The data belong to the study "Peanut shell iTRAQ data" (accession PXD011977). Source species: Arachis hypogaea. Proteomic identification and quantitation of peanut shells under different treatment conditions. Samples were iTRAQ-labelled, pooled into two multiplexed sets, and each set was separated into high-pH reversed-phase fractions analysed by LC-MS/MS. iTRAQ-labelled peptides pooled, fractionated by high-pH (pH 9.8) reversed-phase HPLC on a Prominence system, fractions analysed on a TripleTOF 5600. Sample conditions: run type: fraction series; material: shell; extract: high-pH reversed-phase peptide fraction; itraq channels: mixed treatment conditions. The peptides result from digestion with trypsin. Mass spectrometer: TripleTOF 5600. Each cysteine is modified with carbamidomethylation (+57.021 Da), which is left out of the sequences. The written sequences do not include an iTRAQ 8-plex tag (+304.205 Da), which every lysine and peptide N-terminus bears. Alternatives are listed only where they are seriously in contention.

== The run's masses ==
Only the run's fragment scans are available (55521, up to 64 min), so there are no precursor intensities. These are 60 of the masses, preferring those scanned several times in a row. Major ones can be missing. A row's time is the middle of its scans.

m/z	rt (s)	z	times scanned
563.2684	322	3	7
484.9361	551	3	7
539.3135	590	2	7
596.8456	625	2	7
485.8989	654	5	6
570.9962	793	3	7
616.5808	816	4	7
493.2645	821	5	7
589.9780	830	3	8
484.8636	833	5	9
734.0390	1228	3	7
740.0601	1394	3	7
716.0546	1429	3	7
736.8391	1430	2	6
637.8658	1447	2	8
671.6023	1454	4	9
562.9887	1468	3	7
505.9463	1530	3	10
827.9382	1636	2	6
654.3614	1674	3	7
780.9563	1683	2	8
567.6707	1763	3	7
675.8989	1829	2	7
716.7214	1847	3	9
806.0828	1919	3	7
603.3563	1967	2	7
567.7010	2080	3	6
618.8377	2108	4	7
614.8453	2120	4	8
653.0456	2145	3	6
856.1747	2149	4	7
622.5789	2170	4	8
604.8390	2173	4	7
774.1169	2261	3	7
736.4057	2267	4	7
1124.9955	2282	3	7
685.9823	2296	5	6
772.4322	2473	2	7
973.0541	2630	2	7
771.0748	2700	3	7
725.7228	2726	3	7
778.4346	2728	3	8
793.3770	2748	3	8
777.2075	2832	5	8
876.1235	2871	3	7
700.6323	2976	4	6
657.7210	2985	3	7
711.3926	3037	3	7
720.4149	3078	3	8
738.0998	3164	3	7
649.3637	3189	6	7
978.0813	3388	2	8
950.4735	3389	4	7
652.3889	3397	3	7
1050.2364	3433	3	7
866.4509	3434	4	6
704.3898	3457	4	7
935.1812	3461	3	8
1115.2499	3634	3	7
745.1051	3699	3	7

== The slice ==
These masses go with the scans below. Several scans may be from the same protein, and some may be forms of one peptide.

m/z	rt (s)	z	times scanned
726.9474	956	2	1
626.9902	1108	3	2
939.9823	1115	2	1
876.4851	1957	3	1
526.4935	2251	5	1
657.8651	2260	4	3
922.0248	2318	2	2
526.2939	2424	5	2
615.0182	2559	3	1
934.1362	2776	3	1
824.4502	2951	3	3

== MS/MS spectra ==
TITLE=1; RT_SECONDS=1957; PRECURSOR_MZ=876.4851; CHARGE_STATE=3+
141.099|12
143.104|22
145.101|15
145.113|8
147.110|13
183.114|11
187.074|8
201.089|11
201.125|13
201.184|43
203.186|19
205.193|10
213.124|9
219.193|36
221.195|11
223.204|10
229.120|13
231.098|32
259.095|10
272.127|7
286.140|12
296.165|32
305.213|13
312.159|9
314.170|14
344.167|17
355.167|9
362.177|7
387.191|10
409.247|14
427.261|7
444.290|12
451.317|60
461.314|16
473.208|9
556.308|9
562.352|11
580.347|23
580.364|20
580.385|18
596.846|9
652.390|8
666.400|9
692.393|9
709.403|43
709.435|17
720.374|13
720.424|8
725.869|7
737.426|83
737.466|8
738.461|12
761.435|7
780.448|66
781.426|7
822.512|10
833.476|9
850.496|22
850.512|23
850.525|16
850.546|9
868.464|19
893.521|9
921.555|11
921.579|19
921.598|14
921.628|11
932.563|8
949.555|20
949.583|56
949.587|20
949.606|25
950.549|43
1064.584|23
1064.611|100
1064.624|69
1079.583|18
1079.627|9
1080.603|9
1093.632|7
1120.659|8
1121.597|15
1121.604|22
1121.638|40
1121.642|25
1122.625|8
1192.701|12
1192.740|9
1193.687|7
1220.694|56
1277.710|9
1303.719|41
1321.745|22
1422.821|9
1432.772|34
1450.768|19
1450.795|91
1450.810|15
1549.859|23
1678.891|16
Potential peptides:
1) RFEIVNGVTEVEGIAEEK, 99%
Source protein: Nucleosome assembly protein (Ahy_A01g001634, A0A445EPA3)
Ion assignments: {"286.140": "int VEG", "305.213": "whole tag", "314.170": "int IAE", "387.191": "int GVTE", "451.317": "y1", "461.314": "b1", "562.352": "y2-H2O", "580.364": "y2", "580.385": "a2", "709.403": "y3", "709.435": "a3", "737.426": "b3", "780.448": "y4", "822.512": "a4", "833.476": "b4-NH3", "850.512": "b4", "893.521": "y5", "921.579": "a5", "932.563": "b5-NH3", "949.583": "b5", "950.549": "y6", "1079.583": "y7", "1120.659": "b7", "1303.719": "b9-NH3", "1432.772": "b10-NH3", "1678.891": "y13"}

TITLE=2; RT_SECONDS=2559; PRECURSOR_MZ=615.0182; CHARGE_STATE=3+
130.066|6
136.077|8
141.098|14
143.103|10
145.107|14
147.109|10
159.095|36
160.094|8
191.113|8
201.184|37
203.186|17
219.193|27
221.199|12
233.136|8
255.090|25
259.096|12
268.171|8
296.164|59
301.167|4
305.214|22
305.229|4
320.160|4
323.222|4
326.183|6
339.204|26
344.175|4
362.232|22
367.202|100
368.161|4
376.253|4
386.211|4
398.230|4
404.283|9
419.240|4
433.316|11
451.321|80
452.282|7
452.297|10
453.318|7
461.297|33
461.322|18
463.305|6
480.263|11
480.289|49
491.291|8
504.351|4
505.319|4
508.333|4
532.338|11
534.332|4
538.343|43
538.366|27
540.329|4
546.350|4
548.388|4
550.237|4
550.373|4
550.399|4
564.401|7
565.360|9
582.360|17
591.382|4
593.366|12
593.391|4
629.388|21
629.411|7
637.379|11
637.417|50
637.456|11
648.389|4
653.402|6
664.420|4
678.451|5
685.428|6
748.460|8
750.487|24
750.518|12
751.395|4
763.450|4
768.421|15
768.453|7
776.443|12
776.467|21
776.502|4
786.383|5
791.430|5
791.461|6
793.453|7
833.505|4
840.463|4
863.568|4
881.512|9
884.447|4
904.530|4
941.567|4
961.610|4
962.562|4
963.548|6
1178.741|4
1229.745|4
Potential peptides:
1) GVPAFWLN[Deamidated]AMK, 99%
Source protein: Nucleosome assembly protein (Ahy_A01g001634, A0A445EPA3)
Ion assignments: {"305.214": "whole tag", "362.232": "b1", "433.316": "a2", "451.321": "y1", "461.297": "b2", "582.360": "y2", "629.388": "b4", "653.402": "y3", "751.395": "y4-NH3", "768.421": "y4", "776.467": "b5", "881.512": "y5"}

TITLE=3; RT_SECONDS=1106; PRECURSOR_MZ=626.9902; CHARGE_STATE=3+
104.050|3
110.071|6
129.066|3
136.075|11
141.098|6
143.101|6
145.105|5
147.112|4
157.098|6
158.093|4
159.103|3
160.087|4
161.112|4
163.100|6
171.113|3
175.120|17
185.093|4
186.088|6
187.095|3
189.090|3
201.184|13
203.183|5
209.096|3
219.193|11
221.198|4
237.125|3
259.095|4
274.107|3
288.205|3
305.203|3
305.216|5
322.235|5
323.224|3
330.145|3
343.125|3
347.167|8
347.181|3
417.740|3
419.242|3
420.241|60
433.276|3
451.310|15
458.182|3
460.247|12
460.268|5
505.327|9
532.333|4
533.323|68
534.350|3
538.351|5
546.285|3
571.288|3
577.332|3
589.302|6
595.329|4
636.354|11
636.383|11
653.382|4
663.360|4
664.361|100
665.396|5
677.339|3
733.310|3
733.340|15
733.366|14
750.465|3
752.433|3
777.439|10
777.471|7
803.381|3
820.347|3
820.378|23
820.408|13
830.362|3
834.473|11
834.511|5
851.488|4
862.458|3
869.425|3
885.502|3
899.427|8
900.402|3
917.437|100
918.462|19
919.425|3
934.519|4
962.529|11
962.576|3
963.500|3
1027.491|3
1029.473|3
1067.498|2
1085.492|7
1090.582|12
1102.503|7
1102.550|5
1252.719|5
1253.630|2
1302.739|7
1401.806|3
Potential peptides:
1) DLMIGQPSGSEIGDR, 99%
Source protein: Uncharacterized protein (Ahy_A03g010220, A0A445DLL9)
Ion assignments: {"104.050": "M immonium", "157.098": "int PS-CO", "158.093": "y1-NH3", "171.113": "int IG", "175.120": "y1", "185.093": "int PS", "186.088": "int GQ", "330.145": "y3-NH3", "347.167": "y3", "420.241": "b1", "460.247": "y4", "505.327": "a2", "533.323": "b2", "571.288": "y5-H2O", "589.302": "y5", "664.361": "b3", "733.340": "y7", "777.439": "b4", "820.378": "y8", "834.473": "b5", "899.427": "y9-H2O", "900.402": "y9-NH3", "917.437": "y9", "962.529": "b6", "1027.491": "y10-H2O", "1085.492": "y11-NH3", "1102.503": "y11"}

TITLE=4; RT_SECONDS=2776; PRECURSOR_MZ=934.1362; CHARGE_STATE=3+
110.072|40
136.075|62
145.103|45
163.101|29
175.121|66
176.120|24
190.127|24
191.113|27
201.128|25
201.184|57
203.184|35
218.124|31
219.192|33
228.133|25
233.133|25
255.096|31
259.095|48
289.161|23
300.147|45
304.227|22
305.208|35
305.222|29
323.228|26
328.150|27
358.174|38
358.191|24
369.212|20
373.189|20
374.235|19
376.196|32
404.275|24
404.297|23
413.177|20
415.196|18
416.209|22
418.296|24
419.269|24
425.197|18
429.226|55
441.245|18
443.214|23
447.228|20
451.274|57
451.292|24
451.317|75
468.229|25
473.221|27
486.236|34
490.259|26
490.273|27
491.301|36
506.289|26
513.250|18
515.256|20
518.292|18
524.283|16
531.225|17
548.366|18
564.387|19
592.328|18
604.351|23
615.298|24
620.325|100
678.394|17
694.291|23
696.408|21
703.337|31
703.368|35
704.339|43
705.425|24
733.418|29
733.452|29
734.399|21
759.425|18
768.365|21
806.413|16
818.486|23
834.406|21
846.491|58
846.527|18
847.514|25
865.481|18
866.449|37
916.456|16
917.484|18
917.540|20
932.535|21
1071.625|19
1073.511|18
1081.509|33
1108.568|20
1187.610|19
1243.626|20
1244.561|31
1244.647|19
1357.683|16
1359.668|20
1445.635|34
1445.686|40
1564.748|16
Potential peptides:
1) SNNIIPQFHSNYTDLFDSLDR, 99%
Source protein: Allene oxide synthase (Ahy_A08g037830, A0A445BS11)
Ion assignments: {"110.072": "H immonium", "136.075": "Y immonium", "175.121": "y1", "305.208": "whole tag", "490.259": "y4", "506.289": "b2", "592.328": "a3", "620.325": "b3", "733.418": "b4", "846.491": "b5", "1071.625": "b7", "1081.509": "y9", "1244.561": "y10", "1445.635": "y12"}

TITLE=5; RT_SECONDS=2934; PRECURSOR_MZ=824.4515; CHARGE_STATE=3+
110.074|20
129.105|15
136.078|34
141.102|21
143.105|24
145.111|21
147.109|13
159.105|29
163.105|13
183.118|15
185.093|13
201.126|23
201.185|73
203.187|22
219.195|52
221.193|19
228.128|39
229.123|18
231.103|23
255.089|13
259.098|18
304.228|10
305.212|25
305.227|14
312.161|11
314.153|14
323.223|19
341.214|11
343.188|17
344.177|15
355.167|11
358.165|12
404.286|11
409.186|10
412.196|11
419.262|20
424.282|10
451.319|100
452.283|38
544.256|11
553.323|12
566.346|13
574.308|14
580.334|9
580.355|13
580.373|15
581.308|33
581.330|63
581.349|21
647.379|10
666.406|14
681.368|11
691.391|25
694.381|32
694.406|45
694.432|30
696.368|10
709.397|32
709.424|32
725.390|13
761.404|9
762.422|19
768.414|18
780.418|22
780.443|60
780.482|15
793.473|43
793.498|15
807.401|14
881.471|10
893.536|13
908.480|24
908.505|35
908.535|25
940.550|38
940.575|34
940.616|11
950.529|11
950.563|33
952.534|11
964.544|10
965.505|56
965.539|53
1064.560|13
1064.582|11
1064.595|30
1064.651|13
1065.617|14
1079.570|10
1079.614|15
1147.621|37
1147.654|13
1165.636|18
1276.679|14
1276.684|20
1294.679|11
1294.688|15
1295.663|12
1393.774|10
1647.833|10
Relative to scan 1, this peptide measures about 156.10 Da lighter. Shared peaks include scan 1's y1, y2, y3, y4, y5, y6 and y7. Shifted by that mass: scan 1's b3 to 581.330 (b2 here), b4 to 694.406 (b3 here), b5 to 793.473 (b4 here), b7 to 964.544 (b6 here).
Potential peptides:
1) FEIVNGVTEVEGIAEEK, 99%
Source protein: Nucleosome assembly protein (Ahy_A01g001634, A0A445EPA3)
Ion assignments: {"305.212": "whole tag", "358.165": "int EVE", "424.282": "a1", "451.319": "y1", "452.283": "b1", "553.323": "a2", "580.355": "y2", "581.330": "b2", "666.406": "a3", "691.391": "y3-H2O", "694.406": "b3", "696.368": "y10-NH3 2+", "709.397": "y3", "762.422": "y4-H2O", "780.443": "y4", "793.473": "b4", "893.536": "y5", "950.563": "y6", "964.544": "b6", "1079.570": "y7", "1147.621": "b8-NH3", "1276.679": "b9-NH3"}

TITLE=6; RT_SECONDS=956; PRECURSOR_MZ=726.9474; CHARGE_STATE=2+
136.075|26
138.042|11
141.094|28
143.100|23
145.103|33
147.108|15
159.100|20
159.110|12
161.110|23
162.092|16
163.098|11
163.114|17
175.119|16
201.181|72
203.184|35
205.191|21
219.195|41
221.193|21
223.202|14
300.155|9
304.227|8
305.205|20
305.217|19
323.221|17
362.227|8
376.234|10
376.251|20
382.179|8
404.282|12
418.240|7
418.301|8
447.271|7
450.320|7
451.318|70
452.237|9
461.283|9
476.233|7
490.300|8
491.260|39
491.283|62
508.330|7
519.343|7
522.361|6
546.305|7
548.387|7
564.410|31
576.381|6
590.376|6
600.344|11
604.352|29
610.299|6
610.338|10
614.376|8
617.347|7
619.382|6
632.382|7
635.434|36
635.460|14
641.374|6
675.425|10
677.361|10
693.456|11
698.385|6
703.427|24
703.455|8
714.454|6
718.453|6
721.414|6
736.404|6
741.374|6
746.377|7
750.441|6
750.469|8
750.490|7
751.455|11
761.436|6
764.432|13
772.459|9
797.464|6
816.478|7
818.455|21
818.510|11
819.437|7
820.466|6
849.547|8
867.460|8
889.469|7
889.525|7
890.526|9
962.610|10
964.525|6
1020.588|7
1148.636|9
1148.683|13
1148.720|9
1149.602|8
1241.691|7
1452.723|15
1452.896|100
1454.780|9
Potential peptides:
1) ADLVN[Deamidated]ALK, 99%
Source protein: Nucleosome assembly protein (Ahy_A01g001634, A0A445EPA3)
Ion assignments: {"300.155": "int N[Deamidated]AL", "376.251": "b1", "451.318": "y1", "491.283": "b2", "564.410": "y2", "604.352": "b3", "635.434": "y3", "703.427": "b4", "750.469": "y4", "818.455": "b5", "849.547": "y5", "962.610": "y6", "1452.896": "parent"}

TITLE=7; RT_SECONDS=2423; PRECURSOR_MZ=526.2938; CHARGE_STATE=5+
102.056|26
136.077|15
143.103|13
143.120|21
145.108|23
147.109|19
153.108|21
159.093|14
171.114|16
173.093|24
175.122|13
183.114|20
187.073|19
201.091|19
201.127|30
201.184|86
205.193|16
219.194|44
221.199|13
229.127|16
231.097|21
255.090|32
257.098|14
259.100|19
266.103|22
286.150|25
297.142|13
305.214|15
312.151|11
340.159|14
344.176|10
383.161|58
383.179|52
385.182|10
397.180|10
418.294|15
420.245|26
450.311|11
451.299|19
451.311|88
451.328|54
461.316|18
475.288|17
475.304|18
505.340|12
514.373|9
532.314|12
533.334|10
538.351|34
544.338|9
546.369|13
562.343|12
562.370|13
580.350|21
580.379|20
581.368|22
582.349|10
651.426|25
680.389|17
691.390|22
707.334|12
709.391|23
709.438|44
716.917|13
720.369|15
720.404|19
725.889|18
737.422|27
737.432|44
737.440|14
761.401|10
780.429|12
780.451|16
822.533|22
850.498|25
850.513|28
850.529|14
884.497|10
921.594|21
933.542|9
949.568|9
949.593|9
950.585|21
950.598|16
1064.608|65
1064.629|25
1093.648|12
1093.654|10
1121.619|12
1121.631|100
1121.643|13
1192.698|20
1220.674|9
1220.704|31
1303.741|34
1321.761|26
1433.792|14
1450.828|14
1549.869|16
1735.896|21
The same neutral mass as scan 1, in a different charge state, but 8 min later. Recurring here: that scan's b1, b3, b4, b5, y1, y2, y3 and y4.
Potential peptides:
1) RFEIVNGVTEVEGIAEEK, 99%
Source protein: Nucleosome assembly protein (Ahy_A01g001634, A0A445EPA3)
Ion assignments: {"451.311": "y1", "461.316": "b1", "475.288": "b5 2+", "532.314": "b6 2+", "562.343": "y2-H2O", "580.350": "y2", "580.379": "a2", "691.390": "y3-H2O", "709.391": "y3", "709.438": "a3", "720.404": "b3-NH3", "737.422": "b3", "780.451": "y4", "850.513": "b4", "949.568": "b5", "1303.741": "b9-NH3"}

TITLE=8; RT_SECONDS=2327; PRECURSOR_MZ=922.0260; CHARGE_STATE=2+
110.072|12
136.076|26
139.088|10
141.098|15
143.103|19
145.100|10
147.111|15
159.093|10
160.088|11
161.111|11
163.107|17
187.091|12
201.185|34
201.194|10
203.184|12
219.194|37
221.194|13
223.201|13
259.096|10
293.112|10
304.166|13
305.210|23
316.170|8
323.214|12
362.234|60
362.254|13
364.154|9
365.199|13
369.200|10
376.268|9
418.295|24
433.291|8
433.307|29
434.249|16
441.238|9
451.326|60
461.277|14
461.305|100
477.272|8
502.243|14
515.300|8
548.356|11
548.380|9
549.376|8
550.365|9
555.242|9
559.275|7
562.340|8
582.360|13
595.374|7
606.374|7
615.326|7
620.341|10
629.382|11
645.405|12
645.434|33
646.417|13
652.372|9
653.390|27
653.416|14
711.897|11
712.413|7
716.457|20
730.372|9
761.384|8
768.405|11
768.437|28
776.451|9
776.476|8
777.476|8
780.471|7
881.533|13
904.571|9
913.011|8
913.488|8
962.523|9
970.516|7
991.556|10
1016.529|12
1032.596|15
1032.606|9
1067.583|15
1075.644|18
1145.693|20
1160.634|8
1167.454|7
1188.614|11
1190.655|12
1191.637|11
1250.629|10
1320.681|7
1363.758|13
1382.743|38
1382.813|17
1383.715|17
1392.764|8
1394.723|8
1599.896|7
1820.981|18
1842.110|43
Same neutral mass as scan 2, at another charge, but 4 min earlier. The peaks in common include that scan's b1, b2, b4, b5, y1, y2, y3 and y4.
Potential peptides:
1) GVPAFWLN[Deamidated]AMK, 98%
Source protein: Nucleosome assembly protein (Ahy_A01g001634, A0A445EPA3)
Ion assignments: {"159.093": "W immonium", "305.210": "whole tag", "362.234": "b1", "433.307": "a2", "451.326": "y1", "461.305": "b2", "502.243": "int PAFW", "582.360": "y2", "615.326": "int PAFWL", "629.382": "b4", "653.390": "y3", "768.437": "y4", "776.451": "b5", "913.011": "parent-H2O 2+", "962.523": "b6", "1067.583": "y6", "1075.644": "b7", "1190.655": "b8", "1382.743": "y9"}

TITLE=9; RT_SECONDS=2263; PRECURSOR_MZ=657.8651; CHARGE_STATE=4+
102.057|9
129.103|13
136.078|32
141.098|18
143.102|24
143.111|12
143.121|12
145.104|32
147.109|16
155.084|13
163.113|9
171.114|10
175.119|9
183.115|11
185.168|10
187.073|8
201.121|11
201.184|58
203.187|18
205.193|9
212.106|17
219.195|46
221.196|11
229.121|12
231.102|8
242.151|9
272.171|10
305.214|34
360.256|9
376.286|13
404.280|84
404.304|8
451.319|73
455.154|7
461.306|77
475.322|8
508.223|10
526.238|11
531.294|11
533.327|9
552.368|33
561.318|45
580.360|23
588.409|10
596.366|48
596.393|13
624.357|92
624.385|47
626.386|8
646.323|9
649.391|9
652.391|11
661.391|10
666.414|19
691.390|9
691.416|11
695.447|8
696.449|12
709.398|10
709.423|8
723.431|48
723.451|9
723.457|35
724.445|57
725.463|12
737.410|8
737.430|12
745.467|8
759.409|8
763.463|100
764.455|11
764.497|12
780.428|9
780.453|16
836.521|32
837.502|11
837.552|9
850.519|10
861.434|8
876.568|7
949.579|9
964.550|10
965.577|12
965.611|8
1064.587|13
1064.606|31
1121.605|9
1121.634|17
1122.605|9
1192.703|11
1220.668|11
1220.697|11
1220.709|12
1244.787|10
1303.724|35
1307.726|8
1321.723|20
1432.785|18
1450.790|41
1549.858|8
Compared with scan 1, the neutral mass is about 1.00 Da heavier. Shared peaks include that scan's b1, b3, b4, b5, y1, y2 and y3. Shifted by that mass: scan 1's b7 to 1121.634.
Potential peptides:
1) RFEIVN[Deamidated]GVTEVEGIAEEK, 99%
Source protein: Nucleosome assembly protein (Ahy_A01g001634, A0A445EPA3)
Ion assignments: {"242.151": "int GIA", "305.214": "whole tag", "451.319": "y1", "461.306": "b1", "531.294": "y7-H2O 2+", "561.318": "b7 2+", "580.360": "y2", "691.390": "y3-H2O", "709.398": "y3", "709.423": "a3", "737.430": "b3", "850.519": "b4", "949.579": "b5", "1064.606": "b6", "1121.634": "b7", "1192.703": "a8", "1220.697": "b8", "1303.724": "b9-H2O", "1321.723": "b9", "1432.785": "b10-H2O", "1450.790": "b10", "1549.858": "b11"}

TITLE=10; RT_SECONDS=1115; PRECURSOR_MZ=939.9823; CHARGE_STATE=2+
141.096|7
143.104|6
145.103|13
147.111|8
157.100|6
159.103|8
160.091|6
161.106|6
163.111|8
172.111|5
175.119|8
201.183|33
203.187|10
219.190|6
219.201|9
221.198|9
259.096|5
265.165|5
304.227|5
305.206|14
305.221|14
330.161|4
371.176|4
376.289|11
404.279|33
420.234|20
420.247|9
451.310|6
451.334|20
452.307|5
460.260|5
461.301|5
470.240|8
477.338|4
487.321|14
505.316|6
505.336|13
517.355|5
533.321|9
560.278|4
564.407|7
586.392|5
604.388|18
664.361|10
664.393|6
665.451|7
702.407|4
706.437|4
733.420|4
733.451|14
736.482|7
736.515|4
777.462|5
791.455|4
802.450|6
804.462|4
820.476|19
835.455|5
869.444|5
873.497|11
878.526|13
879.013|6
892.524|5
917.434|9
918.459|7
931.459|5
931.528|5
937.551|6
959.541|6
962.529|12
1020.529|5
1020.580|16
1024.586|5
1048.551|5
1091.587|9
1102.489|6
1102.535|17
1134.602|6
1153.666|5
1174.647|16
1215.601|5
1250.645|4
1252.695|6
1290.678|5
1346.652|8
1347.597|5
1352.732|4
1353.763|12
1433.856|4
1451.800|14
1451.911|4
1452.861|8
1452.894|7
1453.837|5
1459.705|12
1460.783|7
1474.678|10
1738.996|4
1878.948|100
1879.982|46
The same neutral mass as scan 3, at another charge and at about the same time. Recurring here: that scan's b1, b2, b3, b6, y1 and y9.
Potential peptides:
1) DLMIGQPSGSEIGDR, 90%
Source protein: Uncharacterized protein (Ahy_A03g010220, A0A445DLL9)
Ion assignments: {"175.119": "y1", "420.234": "b1", "460.260": "y4", "505.336": "a2", "533.321": "b2", "664.361": "b3", "777.462": "b4", "917.434": "y9", "931.459": "parent-NH3 2+", "962.529": "b6", "1215.601": "y12", "1290.678": "b10", "1346.652": "y13", "1459.705": "y14", "1878.948": "parent"}

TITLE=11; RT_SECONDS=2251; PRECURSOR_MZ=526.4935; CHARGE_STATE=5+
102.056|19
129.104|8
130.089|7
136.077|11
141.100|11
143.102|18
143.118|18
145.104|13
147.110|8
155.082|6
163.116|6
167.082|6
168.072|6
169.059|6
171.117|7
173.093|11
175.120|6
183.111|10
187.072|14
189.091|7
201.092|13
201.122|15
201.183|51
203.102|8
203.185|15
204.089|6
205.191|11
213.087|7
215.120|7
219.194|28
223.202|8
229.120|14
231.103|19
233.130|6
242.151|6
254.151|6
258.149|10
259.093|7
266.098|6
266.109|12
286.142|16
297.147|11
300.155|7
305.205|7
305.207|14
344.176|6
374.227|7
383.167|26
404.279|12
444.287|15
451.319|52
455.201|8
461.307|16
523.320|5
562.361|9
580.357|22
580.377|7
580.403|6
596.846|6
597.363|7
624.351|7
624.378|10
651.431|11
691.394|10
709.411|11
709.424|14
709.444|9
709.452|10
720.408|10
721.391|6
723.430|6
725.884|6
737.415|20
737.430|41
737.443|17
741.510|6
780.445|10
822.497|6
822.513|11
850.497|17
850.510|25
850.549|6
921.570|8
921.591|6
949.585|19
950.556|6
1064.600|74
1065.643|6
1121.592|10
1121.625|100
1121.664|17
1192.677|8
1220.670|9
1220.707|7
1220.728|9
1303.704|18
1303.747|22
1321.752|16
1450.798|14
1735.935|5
Same neutral mass as scan 9, at another charge and at about the same time. Shared peaks include that scan's b6, b7, b8, b9, b10, y1, y2 and y3.
Potential peptides:
1) RFEIVN[Deamidated]GVTEVEGIAEEK, 98%
Source protein: Nucleosome assembly protein (Ahy_A01g001634, A0A445EPA3)
Ion assignments: {"102.056": "E immonium", "242.151": "int GIA", "258.149": "int GVT", "286.142": "int VEG", "300.155": "int EGI", "451.319": "y1", "461.307": "b1", "562.361": "y2-H2O", "580.357": "y2", "580.377": "a2", "691.394": "y3-H2O", "709.411": "y3", "709.424": "a3", "720.408": "b3-NH3", "725.884": "b10 2+", "737.430": "b3", "780.445": "y4", "850.510": "b4", "921.591": "a5", "949.585": "b5", "950.556": "y6", "1064.600": "b6", "1121.625": "b7", "1220.707": "b8", "1303.747": "b9-H2O", "1321.752": "b9", "1450.798": "b10", "1735.935": "b13"}

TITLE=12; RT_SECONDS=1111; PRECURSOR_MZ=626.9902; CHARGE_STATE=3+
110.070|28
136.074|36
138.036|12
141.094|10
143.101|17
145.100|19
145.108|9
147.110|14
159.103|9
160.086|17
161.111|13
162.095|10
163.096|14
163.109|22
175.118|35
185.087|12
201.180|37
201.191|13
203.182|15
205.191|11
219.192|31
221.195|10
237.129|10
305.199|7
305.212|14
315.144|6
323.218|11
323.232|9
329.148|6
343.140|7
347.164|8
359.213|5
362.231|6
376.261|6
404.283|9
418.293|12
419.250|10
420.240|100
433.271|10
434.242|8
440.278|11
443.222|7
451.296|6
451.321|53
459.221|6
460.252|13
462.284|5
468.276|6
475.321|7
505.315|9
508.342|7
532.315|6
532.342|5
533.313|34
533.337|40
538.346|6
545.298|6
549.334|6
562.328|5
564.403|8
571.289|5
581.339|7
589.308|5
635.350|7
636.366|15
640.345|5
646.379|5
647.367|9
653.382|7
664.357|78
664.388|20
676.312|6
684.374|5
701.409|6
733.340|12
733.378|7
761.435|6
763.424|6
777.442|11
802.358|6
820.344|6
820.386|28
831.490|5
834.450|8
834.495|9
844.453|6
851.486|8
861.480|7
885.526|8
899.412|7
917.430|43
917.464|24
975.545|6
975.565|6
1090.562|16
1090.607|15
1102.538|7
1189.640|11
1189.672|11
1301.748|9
Same precursor as scan 3 and at about the same time. The peaks in common include that scan's b3, b4, y1, y3, y4, y7, y8 and y9.
Potential peptides:
1) DLMIGQPSGSEIGDR, 99%
Source protein: Uncharacterized protein (Ahy_A03g010220, A0A445DLL9)
Ion assignments: {"175.118": "y1", "305.212": "whole tag", "347.164": "y3", "420.240": "b1", "443.222": "y4-NH3", "459.221": "y9 2+", "460.252": "y4", "533.313": "b2", "571.289": "y5-H2O", "636.366": "a3", "664.357": "b3", "733.340": "y7", "777.442": "b4", "802.358": "y8-H2O", "820.386": "y8", "899.412": "y9-H2O", "917.430": "y9"}

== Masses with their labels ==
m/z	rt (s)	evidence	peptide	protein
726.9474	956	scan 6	ADLVN[Deamidated]ALK	Nucleosome assembly protein (A0A445EPA3)
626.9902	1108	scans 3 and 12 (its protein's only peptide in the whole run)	DLMIGQPSGSEIGDR	Uncharacterized protein (A0A445DLL9) (rests on one peptide)
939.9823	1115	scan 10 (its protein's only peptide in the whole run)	DLMIGQPSGSEIGDR	Uncharacterized protein (A0A445DLL9) (rests on one peptide)
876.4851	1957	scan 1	RFEIVNGVTEVEGIAEEK	Nucleosome assembly protein (A0A445EPA3)
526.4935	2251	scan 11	RFEIVN[Deamidated]GVTEVEGIAEEK	Nucleosome assembly protein (A0A445EPA3)
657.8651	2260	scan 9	RFEIVN[Deamidated]GVTEVEGIAEEK	Nucleosome assembly protein (A0A445EPA3)
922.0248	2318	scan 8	GVPAFWLN[Deamidated]AMK	Nucleosome assembly protein (A0A445EPA3)
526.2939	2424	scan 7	RFEIVNGVTEVEGIAEEK	Nucleosome assembly protein (A0A445EPA3)
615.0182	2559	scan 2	GVPAFWLN[Deamidated]AMK	Nucleosome assembly protein (A0A445EPA3)
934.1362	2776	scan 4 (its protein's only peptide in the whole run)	SNNIIPQFHSNYTDLFDSLDR	Allene oxide synthase (A0A445BS11) (rests on one peptide)
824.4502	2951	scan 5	FEIVNGVTEVEGIAEEK	Nucleosome assembly protein (A0A445EPA3)

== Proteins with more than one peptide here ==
- Scans 1, 2, 5, 6, 7, 8, 9 and 11: 4 peptides of Nucleosome assembly protein (Ahy_A01g001634, A0A445EPA3). These scans cover residues 23-30, 94-111 and 122-132 of its 357 residues.